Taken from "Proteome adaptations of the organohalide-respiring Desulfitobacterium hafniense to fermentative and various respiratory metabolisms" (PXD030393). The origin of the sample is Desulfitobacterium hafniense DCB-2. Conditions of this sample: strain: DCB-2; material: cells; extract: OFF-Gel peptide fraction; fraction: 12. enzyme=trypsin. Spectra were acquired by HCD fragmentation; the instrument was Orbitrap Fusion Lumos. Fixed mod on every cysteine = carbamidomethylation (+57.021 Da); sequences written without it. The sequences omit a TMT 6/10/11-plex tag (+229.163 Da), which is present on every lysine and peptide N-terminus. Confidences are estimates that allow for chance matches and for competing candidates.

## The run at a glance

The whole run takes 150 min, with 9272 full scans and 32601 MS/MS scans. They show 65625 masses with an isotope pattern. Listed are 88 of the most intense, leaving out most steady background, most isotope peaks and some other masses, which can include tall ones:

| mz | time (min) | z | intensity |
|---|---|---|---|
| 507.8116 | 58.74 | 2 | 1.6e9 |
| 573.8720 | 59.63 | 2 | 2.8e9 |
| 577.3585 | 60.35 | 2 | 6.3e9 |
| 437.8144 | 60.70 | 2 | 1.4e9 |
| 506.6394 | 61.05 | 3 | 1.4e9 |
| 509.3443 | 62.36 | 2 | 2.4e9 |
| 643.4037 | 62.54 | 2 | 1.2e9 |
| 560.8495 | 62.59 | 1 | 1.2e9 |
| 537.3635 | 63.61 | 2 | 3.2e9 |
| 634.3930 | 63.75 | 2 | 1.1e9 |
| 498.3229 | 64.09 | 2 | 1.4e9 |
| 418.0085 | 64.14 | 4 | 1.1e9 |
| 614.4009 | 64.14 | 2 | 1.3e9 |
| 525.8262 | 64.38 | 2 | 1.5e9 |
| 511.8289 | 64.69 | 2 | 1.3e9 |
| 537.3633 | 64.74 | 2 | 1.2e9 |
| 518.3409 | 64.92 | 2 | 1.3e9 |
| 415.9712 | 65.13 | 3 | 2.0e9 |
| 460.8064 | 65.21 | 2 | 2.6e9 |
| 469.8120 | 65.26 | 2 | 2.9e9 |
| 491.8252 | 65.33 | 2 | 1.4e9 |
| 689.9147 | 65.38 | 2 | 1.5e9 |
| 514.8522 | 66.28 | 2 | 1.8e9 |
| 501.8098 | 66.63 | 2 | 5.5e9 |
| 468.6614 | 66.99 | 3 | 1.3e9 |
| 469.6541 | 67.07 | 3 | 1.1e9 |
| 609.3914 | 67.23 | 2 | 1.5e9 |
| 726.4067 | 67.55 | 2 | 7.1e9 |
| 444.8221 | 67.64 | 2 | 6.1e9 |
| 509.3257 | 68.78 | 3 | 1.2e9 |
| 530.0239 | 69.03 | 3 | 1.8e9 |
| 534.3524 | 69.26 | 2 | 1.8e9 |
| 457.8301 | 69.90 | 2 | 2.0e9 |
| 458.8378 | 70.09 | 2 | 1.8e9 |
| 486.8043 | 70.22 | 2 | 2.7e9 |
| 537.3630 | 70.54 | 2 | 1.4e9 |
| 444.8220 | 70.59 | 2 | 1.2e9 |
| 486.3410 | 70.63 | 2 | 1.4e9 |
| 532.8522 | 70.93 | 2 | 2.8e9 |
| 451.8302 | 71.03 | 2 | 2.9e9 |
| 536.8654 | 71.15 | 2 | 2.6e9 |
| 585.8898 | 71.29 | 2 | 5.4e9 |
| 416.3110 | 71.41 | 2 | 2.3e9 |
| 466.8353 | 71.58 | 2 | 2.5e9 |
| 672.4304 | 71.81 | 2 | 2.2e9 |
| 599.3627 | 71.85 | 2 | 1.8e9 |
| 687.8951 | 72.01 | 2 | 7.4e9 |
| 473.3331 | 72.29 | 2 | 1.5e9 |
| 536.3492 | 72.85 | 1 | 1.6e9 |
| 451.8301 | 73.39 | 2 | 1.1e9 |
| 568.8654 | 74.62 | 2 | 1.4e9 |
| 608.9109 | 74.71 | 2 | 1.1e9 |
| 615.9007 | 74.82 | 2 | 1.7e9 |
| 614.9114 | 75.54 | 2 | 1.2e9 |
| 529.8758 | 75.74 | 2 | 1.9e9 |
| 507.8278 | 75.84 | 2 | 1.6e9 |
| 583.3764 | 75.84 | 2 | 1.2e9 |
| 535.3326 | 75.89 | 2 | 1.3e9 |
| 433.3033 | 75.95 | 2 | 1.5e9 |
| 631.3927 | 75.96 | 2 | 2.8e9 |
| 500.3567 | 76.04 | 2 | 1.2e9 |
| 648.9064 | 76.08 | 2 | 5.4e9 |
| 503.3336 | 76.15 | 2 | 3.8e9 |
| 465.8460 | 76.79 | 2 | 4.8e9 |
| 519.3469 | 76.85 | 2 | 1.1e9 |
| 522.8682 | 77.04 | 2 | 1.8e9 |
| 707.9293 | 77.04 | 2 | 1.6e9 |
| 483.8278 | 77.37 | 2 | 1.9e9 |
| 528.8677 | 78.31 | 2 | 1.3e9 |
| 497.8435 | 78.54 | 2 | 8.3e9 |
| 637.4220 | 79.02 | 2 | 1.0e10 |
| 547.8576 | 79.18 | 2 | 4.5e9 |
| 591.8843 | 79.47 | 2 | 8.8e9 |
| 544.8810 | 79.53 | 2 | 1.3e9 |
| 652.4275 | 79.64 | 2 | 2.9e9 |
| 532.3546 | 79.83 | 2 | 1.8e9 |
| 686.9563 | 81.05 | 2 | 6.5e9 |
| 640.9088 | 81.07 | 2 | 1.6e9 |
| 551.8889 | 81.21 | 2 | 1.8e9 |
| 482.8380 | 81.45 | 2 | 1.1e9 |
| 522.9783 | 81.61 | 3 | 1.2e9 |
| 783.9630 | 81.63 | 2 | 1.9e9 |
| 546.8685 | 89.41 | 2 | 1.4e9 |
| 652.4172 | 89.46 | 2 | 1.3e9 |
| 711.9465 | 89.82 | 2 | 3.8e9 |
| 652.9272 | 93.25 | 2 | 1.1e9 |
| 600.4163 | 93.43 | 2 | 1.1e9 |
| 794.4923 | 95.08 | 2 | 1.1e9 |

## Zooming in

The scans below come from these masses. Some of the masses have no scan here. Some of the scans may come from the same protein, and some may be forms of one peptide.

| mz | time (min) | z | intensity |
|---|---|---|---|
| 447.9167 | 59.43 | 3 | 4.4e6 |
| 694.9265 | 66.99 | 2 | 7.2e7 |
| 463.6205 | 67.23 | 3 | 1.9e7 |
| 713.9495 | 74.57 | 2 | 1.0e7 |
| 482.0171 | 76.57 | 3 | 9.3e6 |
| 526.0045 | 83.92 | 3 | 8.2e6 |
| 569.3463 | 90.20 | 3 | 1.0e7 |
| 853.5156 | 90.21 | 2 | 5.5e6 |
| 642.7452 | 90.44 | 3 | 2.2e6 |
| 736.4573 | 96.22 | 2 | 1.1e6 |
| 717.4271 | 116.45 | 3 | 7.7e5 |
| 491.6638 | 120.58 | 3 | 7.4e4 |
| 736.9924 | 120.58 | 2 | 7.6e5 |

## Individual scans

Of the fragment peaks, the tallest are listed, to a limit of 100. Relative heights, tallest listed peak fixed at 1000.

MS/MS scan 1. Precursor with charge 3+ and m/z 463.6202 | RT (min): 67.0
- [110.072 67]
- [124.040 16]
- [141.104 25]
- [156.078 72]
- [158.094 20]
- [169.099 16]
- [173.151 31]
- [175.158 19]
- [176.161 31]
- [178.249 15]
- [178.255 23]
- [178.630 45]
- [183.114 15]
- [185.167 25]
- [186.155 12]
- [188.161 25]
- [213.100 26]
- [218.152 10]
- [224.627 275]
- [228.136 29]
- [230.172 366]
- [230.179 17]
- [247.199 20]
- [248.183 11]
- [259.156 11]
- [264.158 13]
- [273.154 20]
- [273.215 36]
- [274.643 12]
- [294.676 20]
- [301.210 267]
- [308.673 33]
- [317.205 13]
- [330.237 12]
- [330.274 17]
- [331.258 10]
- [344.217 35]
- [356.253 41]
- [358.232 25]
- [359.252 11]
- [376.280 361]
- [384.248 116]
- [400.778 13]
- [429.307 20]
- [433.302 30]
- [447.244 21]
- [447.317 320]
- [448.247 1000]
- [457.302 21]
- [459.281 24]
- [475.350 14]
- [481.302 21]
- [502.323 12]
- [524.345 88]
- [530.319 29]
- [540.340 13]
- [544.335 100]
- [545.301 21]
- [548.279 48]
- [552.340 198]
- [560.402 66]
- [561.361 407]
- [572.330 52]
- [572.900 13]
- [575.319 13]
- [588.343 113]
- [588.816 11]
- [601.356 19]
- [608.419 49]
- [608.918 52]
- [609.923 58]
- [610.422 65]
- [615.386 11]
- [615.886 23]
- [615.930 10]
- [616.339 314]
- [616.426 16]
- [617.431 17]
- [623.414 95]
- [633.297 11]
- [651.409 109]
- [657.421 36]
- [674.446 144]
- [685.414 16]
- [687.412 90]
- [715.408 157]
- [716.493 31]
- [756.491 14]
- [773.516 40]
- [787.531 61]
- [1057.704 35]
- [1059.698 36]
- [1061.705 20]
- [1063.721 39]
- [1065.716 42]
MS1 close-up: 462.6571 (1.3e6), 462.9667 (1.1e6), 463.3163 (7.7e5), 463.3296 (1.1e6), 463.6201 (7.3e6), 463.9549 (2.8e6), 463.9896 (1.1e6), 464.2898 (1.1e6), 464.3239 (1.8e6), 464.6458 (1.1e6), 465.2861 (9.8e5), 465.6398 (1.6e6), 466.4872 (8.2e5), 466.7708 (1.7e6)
First choice: AM(ox)PAVINAK
Posterior probability: 99%
Other contenders: n/a
Protein: CRISPR-associated protein, CT1132 family (Dhaf_3938, B8FSG4)
Fragment assignments:
376.280  y1
447.317  y2
561.361  y3
674.446  y4
773.516  y5
301.210  b1
448.247  b2
545.301  b3
616.339  b4
715.408  b5
359.252  y1-NH3
429.307  y2-H2O
544.335  y3-NH3
657.421  y4-NH3
756.491  y5-NH3
384.248  b2-CH4SO
481.302  b3-CH4SO
552.340  b4-CH4SO
651.409  b5-CH4SO
273.215  a1
588.343  a4
687.412  a5
141.104  int PA-CO
169.099  int PA
228.136  int IN
230.172  intact tag

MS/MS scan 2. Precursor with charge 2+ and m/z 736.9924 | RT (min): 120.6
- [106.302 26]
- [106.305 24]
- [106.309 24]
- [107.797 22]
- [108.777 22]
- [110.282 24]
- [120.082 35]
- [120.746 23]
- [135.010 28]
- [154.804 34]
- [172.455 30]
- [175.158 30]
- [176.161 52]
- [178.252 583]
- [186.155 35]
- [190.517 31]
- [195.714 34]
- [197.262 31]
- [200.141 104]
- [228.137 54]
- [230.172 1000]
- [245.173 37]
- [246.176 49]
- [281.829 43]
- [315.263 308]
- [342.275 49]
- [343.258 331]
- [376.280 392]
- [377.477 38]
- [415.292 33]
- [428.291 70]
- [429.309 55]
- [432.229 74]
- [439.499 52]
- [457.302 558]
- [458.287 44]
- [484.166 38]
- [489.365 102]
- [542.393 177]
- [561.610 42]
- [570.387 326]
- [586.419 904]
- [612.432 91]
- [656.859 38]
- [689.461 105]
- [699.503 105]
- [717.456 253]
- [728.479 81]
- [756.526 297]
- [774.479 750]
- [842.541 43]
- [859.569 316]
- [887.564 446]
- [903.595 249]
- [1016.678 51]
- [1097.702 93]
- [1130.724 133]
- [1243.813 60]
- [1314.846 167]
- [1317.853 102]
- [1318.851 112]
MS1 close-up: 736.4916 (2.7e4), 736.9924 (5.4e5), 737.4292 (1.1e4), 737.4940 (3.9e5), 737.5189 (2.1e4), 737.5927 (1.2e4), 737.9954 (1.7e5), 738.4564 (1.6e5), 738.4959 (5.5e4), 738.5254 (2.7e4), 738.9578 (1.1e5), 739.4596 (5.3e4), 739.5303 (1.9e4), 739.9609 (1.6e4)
First choice: INLFGLPLK
Posterior probability: 99%
Other contenders: n/a
Protein: Argininosuccinate synthase (argG, B8FWX2)
Fragment assignments:
376.280  y1
489.365  y2
586.419  y3
699.503  y4
756.526  y5
903.595  y6
1016.678  y7
1130.724  y8
343.258  b1
457.302  b2
570.387  b3
717.456  b4
774.479  b5
887.564  b6
1097.702  b8
315.263  a1
429.309  a2
542.393  a3
689.461  a4
859.569  a6
728.479  prec-NH3²⁺
200.141  int NL-CO
228.137  int NL
432.229  int NLFG
120.082  imm. F
230.172  intact tag

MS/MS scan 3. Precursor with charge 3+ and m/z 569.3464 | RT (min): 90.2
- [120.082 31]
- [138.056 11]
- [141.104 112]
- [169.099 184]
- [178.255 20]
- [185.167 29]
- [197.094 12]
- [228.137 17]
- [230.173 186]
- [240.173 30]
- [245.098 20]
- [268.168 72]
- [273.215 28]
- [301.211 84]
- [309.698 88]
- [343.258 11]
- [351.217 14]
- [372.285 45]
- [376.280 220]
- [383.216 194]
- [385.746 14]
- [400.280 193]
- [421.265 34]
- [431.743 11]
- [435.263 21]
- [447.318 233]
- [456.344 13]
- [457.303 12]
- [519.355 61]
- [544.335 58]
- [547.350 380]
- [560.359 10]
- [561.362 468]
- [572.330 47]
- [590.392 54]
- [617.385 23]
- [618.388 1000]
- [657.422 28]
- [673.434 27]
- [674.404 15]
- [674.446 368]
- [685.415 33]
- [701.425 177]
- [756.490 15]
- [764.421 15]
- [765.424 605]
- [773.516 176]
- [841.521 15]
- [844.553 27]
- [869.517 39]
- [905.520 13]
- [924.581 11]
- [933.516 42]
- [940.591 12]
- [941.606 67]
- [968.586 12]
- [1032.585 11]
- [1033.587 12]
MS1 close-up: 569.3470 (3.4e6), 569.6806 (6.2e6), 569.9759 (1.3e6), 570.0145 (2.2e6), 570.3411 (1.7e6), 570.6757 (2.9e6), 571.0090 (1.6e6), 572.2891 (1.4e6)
Against scan 1, the neutral mass is about 317.18 Da heavier. Shared peaks include scan 1's b1, y1, y2, y3, y4 and y5. Moved by the same mass: scan 1's b2 to 765.424 (b5 here), b4 to 933.516 (b7 here), b5 to 1032.585 (b8 here).
First choice: AVFAM(ox)PAVINAK
Posterior probability: 99%
Other contenders: n/a
Protein: CRISPR-associated protein, CT1132 family (Dhaf_3938, B8FSG4)
Fragment assignments:
376.280  y1
447.318  y2
561.362  y3
674.446  y4
773.516  y5
844.553  y6
941.606  y7
301.211  b1
400.280  b2
547.350  b3
618.388  b4
765.424  b5
933.516  b7
1032.585  b8
544.335  y3-NH3
657.422  y4-NH3
756.490  y5-NH3
924.581  y7-NH3
701.425  b5-CH4SO
869.517  b7-CH4SO
968.586  b8-CH4SO
273.215  a1
372.285  a2
519.355  a3
590.392  a4
905.520  a7
141.104  int PA-CO
169.099  int PA
228.137  int IN
245.098  int M(ox)P
268.168  int PAV
120.082  imm. F
230.173  intact tag
1033.587  b8 M+1

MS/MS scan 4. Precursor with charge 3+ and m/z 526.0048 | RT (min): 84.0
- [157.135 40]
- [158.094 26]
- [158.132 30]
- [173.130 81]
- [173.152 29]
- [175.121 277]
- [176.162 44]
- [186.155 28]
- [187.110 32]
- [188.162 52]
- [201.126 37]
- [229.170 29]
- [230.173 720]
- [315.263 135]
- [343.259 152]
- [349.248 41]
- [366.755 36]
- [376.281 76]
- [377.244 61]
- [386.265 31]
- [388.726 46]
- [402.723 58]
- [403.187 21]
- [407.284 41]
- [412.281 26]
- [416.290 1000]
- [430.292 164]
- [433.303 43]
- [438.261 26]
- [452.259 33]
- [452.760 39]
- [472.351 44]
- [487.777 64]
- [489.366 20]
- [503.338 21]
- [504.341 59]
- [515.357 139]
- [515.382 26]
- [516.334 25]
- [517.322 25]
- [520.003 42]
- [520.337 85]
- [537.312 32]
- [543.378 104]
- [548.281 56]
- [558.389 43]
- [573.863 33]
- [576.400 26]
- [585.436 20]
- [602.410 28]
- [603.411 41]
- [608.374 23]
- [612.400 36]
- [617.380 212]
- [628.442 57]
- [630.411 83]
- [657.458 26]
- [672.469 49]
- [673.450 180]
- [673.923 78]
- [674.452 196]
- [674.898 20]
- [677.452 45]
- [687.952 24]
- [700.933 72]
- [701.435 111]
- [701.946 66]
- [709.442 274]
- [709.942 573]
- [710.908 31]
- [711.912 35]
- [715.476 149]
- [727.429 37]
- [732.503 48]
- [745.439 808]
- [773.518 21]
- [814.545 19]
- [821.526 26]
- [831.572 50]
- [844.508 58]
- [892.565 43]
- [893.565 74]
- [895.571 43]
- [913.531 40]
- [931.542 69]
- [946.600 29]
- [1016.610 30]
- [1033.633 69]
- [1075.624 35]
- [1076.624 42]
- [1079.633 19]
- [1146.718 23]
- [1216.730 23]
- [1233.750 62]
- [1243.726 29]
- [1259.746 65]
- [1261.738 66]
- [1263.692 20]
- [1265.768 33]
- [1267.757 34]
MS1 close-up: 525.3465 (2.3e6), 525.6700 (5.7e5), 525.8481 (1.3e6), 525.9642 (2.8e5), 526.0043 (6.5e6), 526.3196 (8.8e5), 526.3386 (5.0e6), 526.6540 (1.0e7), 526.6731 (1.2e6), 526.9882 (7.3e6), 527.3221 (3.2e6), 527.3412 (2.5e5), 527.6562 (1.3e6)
First choice: ISLSDVSIKR
Posterior probability: 99%
Other contenders: n/a
Protein: CRISPR-associated protein, CT1132 family (Dhaf_3938, B8FSG4)
Fragment assignments:
175.121  y1
732.503  y4
366.755  y4²⁺
831.572  y5
416.290  y5²⁺
946.600  y6
1033.633  y7
517.322  y7²⁺
1146.718  y8
573.863  y8²⁺
1233.750  y9
617.380  y9²⁺
343.259  b1
430.292  b2
543.378  b3
630.411  b4
745.439  b5
844.508  b6
931.542  b7
158.094  y1-NH3
515.357  y2-NH3
628.442  y3-NH3
715.476  y4-NH3
814.545  y5-NH3
407.284  y5-H2O²⁺
1016.610  y7-NH3
1216.730  y9-NH3
608.374  y9-H2O²⁺
412.281  b2-H2O
612.400  b4-H2O
727.429  b5-H2O
913.531  b7-H2O
315.263  a1
515.382  a3
520.003  prec-H2O³⁺
173.130  int SL-CO
187.110  int VS
201.126  int SL
403.187  int SLSD
558.389  int SIK
657.458  int VSIK
230.173  intact tag

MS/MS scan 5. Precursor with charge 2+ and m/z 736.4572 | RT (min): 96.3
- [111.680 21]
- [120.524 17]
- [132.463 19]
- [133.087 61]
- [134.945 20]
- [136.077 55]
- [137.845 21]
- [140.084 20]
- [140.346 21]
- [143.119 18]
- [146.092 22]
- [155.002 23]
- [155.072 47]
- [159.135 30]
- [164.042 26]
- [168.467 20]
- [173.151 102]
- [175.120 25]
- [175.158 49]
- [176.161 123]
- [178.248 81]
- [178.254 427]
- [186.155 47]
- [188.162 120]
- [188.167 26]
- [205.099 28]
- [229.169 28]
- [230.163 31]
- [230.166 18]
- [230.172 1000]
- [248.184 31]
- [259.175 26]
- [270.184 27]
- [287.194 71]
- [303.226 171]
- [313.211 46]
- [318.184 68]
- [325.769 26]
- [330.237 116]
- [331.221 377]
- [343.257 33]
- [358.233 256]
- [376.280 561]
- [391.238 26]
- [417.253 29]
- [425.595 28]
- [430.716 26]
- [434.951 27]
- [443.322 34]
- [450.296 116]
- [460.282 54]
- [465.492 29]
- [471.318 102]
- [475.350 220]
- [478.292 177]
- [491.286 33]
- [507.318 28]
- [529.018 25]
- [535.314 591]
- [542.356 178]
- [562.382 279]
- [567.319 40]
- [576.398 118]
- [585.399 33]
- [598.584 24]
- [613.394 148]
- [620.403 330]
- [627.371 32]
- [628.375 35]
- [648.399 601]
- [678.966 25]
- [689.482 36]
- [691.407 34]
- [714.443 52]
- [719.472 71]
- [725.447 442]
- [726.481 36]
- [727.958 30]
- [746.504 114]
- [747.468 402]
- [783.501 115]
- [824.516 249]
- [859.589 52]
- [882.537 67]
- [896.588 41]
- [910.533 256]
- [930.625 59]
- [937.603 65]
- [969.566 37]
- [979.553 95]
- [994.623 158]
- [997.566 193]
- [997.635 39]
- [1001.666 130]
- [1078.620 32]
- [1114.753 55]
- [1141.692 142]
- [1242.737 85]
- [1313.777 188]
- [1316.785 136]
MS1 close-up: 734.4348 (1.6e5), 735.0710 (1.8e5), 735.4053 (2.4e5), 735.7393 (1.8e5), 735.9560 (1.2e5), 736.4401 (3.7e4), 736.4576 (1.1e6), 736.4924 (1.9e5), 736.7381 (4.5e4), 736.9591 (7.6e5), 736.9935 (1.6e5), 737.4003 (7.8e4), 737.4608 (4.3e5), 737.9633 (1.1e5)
First choice: TFGIVYSVK
Posterior probability: 99%
Other contenders: n/a
Protein: CRISPR-associated protein, CT1132 family (Dhaf_3938, B8FSG4)
Fragment assignments:
376.280  y1
475.350  y2
562.382  y3
725.447  y4
824.516  y5
937.603  y6
994.623  y7
1141.692  y8
331.221  b1
478.292  b2
535.314  b3
648.399  b4
747.468  b5
910.533  b6
997.566  b7
460.282  b2-H2O
979.553  b7-H2O
1078.620  b8-H2O
303.226  a1
450.296  a2
507.318  a3
620.403  a4
719.472  a5
882.537  a6
969.566  a7
205.099  int FG
270.184  int GIV
318.184  int FGI
417.253  int FGIV
136.077  imm. Y
230.172  intact tag

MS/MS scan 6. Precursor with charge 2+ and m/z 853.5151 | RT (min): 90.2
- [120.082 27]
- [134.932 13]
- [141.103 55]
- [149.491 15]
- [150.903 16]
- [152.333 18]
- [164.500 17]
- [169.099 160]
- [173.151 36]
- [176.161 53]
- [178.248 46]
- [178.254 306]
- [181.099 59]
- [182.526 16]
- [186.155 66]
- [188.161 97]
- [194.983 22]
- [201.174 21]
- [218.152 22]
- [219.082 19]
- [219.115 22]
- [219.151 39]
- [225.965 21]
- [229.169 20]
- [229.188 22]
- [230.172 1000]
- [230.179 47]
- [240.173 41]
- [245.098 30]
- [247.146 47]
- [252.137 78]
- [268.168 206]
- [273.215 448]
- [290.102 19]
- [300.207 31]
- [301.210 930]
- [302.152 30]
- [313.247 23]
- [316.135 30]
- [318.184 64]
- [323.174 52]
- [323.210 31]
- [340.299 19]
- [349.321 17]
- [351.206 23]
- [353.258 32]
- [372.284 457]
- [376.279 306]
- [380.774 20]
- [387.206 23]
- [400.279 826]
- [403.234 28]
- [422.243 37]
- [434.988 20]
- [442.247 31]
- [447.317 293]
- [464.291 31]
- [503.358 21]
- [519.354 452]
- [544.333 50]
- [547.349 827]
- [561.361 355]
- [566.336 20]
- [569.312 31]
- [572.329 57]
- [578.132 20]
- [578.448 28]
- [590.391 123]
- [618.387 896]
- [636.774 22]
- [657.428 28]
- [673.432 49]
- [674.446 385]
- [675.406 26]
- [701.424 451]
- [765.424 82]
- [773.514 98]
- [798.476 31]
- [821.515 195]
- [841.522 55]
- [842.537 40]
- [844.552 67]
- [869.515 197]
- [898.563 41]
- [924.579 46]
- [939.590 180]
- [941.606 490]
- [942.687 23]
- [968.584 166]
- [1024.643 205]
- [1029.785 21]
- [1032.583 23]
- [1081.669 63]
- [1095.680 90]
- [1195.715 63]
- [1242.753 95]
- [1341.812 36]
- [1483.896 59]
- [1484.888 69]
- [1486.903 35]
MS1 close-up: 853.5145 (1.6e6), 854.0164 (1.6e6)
The same neutral mass as scan 3, at another charge and at about the same time. The peaks in common include scan 3's b8, y1, y2, y3, y4, y5, y6 and y7.
First choice: AVFAM(ox)PAVINAK
Posterior probability: 99%
Other contenders: n/a
Protein: CRISPR-associated protein, CT1132 family (Dhaf_3938, B8FSG4)
Fragment assignments:
376.279  y1
447.317  y2
561.361  y3
674.446  y4
773.514  y5
844.552  y6
941.606  y7
301.210  b1
400.279  b2
547.349  b3
618.387  b4
765.424  b5
1032.583  b8
544.333  y3-NH3
924.579  y7-NH3
1024.643  y8-CH4SO
1095.680  y9-CH4SO
1242.753  y10-CH4SO
701.424  b5-CH4SO
798.476  b6-CH4SO
869.515  b7-CH4SO
968.584  b8-CH4SO
1081.669  b9-CH4SO
1195.715  b10-CH4SO
273.215  a1
372.284  a2
519.354  a3
590.391  a4
821.515  prec-CH4SO²⁺
141.103  int PA-CO
169.099  int PA
219.082  int AM(ox)
219.115  int FA
219.151  int VF-CO
245.098  int M(ox)P
247.146  int VF
268.168  int PAV
316.135  int AM(ox)P
318.184  int VFA
566.336  int PAVINA
120.082  imm. F
230.172  intact tag

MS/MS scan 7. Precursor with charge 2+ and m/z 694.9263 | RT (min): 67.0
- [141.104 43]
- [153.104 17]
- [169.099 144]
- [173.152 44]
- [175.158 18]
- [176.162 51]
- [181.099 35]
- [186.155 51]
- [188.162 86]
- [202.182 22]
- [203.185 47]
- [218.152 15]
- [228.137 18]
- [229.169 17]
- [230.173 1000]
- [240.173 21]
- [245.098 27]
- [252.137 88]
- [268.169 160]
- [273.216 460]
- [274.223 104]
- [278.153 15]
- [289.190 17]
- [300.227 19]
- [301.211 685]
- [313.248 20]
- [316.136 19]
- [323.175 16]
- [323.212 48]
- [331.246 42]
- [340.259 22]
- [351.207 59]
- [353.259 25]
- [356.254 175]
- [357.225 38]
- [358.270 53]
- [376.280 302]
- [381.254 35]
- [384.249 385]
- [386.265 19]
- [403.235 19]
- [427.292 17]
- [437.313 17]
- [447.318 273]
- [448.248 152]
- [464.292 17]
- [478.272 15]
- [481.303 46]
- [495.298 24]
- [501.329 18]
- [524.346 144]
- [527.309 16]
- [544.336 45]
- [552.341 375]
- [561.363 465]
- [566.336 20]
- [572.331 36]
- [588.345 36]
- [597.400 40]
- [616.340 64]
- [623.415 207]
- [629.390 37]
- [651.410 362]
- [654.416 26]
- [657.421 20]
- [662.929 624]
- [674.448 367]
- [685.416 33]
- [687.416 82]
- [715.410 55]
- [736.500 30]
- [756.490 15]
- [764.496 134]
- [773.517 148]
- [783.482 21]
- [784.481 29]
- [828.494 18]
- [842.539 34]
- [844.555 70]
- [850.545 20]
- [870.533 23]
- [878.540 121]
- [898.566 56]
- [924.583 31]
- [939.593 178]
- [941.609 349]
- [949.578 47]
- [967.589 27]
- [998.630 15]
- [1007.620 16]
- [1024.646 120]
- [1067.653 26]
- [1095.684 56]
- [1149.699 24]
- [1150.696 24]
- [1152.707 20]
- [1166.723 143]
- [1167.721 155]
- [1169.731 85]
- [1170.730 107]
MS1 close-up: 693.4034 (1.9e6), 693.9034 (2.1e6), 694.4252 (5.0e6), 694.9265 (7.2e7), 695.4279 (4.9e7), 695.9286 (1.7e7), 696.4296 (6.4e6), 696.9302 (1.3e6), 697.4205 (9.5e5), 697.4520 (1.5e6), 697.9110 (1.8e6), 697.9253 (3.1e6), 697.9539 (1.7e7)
The same neutral mass as scan 1, at another charge and at about the same time. Shared peaks include scan 1's b2, b4, b5, y1, y2, y3, y4 and y5.
First choice: AM(ox)PAVINAK
Posterior probability: 99%
Other contenders: n/a
Protein: CRISPR-associated protein, CT1132 family (Dhaf_3938, B8FSG4)
Fragment assignments:
376.280  y1
447.318  y2
561.363  y3
674.448  y4
773.517  y5
844.555  y6
941.609  y7
301.211  b1
448.248  b2
616.340  b4
715.410  b5
828.494  b6
358.270  y1-H2O
544.336  y3-NH3
657.421  y4-NH3
756.490  y5-NH3
924.583  y7-NH3
1024.646  y8-CH4SO
384.249  b2-CH4SO
481.303  b3-CH4SO
552.341  b4-CH4SO
651.410  b5-CH4SO
764.496  b6-CH4SO
878.540  b7-CH4SO
949.578  b8-CH4SO
273.216  a1
588.345  a4
687.416  a5
662.929  prec-CH4SO²⁺
268.169  int PAV
316.136  int M(ox)PA
381.254  int PAVI
495.298  int PAVIN
566.336  int PAVINA
230.173  intact tag

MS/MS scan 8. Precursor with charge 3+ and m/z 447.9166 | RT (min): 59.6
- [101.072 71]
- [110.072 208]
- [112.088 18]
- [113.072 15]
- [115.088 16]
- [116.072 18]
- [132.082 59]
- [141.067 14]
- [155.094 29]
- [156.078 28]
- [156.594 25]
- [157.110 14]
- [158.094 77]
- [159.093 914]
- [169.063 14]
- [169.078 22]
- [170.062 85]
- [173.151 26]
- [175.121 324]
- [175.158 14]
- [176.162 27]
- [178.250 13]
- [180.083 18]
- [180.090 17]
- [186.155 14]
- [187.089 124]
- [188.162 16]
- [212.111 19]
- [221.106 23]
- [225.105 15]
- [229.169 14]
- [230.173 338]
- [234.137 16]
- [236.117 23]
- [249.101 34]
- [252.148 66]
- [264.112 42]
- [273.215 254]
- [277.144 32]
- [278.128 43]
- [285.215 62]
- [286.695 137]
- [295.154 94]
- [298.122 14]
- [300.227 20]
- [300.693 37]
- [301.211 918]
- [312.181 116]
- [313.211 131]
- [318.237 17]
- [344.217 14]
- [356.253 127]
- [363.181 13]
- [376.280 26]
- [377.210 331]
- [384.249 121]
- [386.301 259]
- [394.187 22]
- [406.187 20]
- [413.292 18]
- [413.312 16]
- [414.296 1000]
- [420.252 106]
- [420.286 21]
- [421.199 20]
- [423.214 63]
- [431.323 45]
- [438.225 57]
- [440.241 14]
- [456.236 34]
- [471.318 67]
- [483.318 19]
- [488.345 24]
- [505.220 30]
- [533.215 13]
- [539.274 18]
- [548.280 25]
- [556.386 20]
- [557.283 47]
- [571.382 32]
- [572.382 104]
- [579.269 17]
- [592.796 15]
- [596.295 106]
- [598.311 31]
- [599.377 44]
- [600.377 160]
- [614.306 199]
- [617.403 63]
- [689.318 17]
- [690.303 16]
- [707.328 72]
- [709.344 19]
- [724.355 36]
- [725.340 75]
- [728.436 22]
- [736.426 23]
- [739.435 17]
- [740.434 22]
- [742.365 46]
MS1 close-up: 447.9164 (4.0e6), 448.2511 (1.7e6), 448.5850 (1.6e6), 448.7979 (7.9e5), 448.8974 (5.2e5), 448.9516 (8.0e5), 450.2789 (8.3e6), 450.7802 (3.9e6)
First choice: no confident match

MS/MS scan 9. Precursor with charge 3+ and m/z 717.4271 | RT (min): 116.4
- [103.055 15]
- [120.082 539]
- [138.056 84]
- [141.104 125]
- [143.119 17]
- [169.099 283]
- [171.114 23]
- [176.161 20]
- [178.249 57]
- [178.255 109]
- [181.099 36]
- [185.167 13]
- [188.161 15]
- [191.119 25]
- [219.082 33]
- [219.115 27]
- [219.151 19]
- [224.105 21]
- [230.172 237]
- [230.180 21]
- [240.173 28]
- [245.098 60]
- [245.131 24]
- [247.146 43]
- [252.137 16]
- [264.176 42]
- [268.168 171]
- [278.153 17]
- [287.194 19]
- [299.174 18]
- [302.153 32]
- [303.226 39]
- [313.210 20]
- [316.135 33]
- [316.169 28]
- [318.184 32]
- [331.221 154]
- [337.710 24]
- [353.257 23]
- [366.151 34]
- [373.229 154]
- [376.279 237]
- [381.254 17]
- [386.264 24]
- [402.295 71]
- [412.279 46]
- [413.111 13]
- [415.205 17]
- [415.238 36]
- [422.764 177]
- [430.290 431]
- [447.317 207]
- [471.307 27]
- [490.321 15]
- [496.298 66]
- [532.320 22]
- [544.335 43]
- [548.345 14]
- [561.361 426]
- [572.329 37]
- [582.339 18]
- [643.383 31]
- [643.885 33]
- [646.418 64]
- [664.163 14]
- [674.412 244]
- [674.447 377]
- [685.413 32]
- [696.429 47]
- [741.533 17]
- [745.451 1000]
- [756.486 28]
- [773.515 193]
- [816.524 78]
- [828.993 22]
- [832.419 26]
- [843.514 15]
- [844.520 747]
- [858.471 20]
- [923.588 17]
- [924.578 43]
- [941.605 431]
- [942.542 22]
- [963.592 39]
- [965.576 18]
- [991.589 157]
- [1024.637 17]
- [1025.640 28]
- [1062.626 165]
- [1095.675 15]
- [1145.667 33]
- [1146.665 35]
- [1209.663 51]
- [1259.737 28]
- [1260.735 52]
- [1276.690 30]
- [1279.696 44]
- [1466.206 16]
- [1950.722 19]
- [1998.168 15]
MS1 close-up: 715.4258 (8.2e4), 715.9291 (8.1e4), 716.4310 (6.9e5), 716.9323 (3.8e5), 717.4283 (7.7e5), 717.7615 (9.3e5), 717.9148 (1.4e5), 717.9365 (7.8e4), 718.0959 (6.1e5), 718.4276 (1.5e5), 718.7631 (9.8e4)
Compared with scan 3, the neutral mass is about 444.24 Da heavier. Recurring here: scan 3's y1, y2, y3, y4, y5 and y7. Moved by the same mass: that scan's b1 to 745.451 (b5 here), b2 to 844.520 (b6 here), b3 to 991.589 (b7 here), b4 to 1062.626 (b8 here), b5 to 1209.663 (b9 here).
First choice: TVPFAVFAM(ox)PAVINAK
Posterior probability: 99%
Other contenders: n/a
Protein: CRISPR-associated protein, CT1132 family (Dhaf_3938, B8FSG4)
Fragment assignments:
376.279  y1
447.317  y2
561.361  y3
674.447  y4
773.515  y5
941.605  y7
471.307  y7²⁺
331.221  b1
430.290  b2
674.412  b4
745.451  b5
844.520  b6
991.589  b7
1062.626  b8
1209.663  b9
544.335  y3-NH3
756.486  y5-NH3
924.578  y7-NH3
1024.637  y8-CH4SO
1095.675  y9-CH4SO
412.279  b2-H2O
1145.667  b9-CH4SO
303.226  a1
402.295  a2
646.418  a4
816.524  a6
963.592  a7
141.104  int PA-CO
143.119  int AV-CO
169.099  int PA
171.114  int AV
191.119  int FA-CO
219.082  int AM(ox)
219.115  int FA
219.151  int VF-CO
245.098  int M(ox)P
245.131  int PF
247.146  int VF
268.168  int PAV
299.174  int INA
316.135  int AM(ox)P
316.169  int PFA
318.184  int FAV
366.151  int FAM(ox)
381.254  int PAVI
415.205  int M(ox)PAV
415.238  int VPFA
120.082  imm. F
230.172  intact tag
1146.665  b9-CH4SO M+1

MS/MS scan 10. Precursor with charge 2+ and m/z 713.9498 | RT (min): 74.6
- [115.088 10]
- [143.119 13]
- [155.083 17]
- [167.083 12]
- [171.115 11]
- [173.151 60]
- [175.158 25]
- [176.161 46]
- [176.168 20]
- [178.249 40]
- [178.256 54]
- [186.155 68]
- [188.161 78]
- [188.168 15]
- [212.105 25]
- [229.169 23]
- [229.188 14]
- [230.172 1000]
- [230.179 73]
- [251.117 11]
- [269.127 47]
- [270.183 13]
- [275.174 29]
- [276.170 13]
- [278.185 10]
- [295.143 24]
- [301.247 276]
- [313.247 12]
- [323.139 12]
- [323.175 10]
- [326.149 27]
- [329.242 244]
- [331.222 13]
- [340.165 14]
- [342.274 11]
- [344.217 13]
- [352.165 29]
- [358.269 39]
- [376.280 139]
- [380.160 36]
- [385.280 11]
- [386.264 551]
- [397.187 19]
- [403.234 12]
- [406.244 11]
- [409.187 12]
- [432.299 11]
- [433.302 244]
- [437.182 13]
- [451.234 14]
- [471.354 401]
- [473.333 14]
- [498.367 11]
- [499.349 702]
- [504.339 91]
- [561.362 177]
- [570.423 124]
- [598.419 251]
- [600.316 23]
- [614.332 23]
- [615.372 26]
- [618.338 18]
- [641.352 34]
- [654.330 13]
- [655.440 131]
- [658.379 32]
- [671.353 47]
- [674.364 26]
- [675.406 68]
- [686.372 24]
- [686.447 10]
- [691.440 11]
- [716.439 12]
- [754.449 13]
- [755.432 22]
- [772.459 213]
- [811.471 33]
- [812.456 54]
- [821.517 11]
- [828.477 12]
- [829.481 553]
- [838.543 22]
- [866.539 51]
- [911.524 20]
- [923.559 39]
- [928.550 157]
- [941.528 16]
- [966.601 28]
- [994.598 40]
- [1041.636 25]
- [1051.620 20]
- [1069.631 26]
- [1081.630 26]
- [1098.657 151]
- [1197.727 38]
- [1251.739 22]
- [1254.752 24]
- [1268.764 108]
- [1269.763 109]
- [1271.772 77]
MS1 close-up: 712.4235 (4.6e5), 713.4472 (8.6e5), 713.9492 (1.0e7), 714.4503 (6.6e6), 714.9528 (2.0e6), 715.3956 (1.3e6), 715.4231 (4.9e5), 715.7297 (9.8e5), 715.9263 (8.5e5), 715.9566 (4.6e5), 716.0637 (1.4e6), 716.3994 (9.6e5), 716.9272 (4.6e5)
First choice: VGLVGPNGAGK
Posterior probability: 99%
Other contenders: n/a
Protein: ABC transporter related (Dhaf_2470, B8FU84)
Fragment assignments:
376.280  y1
433.302  y2
504.339  y3
561.362  y4
675.406  y5
772.459  y6
829.481  y7
928.550  y8
1041.636  y9
1098.657  y10
329.242  b1
386.264  b2
499.349  b3
598.419  b4
655.440  b5
866.539  b7
923.559  b8
994.598  b9
1051.620  b10
658.379  y5-NH3
755.432  y6-NH3
812.456  y7-NH3
911.524  y8-NH3
1081.630  y10-NH3
301.247  a1
358.269  a2
471.354  a3
570.423  a4
838.543  a7
966.601  a9
143.119  int GL-CO
155.083  int GP
171.115  int GL
212.105  int PN
269.127  int GPN
270.183  int GLV
326.149  int GPNG
340.165  int PNGA
397.187  int PNGAG
230.172  intact tag

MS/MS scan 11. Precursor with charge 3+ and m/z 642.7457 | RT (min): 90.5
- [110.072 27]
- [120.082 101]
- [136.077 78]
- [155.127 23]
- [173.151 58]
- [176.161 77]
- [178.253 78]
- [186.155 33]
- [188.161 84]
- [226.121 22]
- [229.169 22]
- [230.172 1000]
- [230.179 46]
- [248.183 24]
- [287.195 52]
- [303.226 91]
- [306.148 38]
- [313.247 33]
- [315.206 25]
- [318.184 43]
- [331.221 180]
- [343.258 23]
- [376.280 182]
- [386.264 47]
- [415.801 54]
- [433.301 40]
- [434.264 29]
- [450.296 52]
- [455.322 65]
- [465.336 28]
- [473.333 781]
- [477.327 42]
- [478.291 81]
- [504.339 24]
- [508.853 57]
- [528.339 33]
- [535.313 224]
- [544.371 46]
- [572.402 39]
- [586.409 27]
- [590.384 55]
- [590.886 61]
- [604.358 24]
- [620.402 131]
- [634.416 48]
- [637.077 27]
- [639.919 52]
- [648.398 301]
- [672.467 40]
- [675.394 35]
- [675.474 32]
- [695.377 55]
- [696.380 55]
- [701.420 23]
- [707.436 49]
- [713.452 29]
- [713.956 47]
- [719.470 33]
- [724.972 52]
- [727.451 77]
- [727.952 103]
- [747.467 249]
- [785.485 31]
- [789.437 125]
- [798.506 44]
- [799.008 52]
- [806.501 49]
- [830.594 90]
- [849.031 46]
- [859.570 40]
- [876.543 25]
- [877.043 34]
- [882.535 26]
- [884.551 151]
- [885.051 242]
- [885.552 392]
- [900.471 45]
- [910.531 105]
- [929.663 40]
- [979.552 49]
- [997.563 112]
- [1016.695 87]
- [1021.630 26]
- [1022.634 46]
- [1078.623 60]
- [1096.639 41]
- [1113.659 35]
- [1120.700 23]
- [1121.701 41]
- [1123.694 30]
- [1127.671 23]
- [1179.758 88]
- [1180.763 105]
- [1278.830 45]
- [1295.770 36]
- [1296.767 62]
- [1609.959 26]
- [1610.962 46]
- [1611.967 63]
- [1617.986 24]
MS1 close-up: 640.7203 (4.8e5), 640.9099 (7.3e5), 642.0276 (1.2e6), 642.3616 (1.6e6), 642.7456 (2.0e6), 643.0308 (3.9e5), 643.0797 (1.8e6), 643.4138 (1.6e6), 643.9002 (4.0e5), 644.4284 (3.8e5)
Against scan 5, the neutral mass is about 454.32 Da heavier. The peaks in common include scan 5's b1, b2, b3, b4, b5, b6, b7 and y1. Shifted by that mass: that scan's y2 to 929.663 (y4 here), y3 to 1016.695 (y5 here), y4 to 1179.758 (y6 here), y5 to 1278.830 (y7 here).
First choice: TFGIVYSVKPK
Posterior probability: 99%
Other contenders: n/a
Protein: CRISPR-associated protein, CT1132 family (Dhaf_3938, B8FSG4)
Fragment assignments:
376.280  y1
473.333  y2
830.594  y3
415.801  y3²⁺
929.663  y4
465.336  y4²⁺
1016.695  y5
508.853  y5²⁺
1179.758  y6
590.384  y6²⁺
1278.830  y7
639.919  y7²⁺
724.972  y9²⁺
798.506  y10²⁺
331.221  b1
478.291  b2
535.313  b3
648.398  b4
747.467  b5
910.531  b6
997.563  b7
1096.639  b8
727.451  b9²⁺
455.322  y2-H2O
979.552  b7-H2O
1078.623  b8-H2O
303.226  a1
450.296  a2
620.402  a4
719.470  a5
882.535  a6
318.184  int FGI
544.371  int SVK
707.436  int YSVK
120.082  imm. F
136.077  imm. Y
230.172  intact tag
590.886  y6²⁺ M+1
727.952  b9²⁺ M+1
799.008  y10²⁺ M+1
1180.763  y6 M+1

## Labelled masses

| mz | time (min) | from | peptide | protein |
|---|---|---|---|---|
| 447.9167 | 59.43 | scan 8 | unassigned | - |
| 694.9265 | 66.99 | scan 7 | AM(ox)PAVINAK | CRISPR-associated protein, CT1132 family (B8FSG4) |
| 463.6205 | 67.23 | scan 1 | AM(ox)PAVINAK | CRISPR-associated protein, CT1132 family (B8FSG4) |
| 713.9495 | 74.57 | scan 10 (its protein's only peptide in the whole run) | VGLVGPNGAGK | ABC transporter related (B8FU84) (rests on one peptide) |
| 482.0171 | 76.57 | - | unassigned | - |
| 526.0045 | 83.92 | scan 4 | ISLSDVSIKR | CRISPR-associated protein, CT1132 family (B8FSG4) |
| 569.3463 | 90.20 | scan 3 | AVFAM(ox)PAVINAK | CRISPR-associated protein, CT1132 family (B8FSG4) |
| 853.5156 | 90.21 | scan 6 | AVFAM(ox)PAVINAK | CRISPR-associated protein, CT1132 family (B8FSG4) |
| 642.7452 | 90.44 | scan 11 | TFGIVYSVKPK | CRISPR-associated protein, CT1132 family (B8FSG4) |
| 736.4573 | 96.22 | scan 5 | TFGIVYSVK | CRISPR-associated protein, CT1132 family (B8FSG4) |
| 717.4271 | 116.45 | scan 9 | TVPFAVFAM(ox)PAVINAK | CRISPR-associated protein, CT1132 family (B8FSG4) |
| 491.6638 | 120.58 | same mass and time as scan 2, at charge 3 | INLFGLPLK | argG |
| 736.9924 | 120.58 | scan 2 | INLFGLPLK | argG |

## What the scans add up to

- Scans 1, 3, 4, 5, 6, 7, 9 and 11: 6 peptides of CRISPR-associated protein, CT1132 family (Dhaf_3938, B8FSG4). These scans cover residues 38-47, 117-127 and 178-193 of its 316 residues.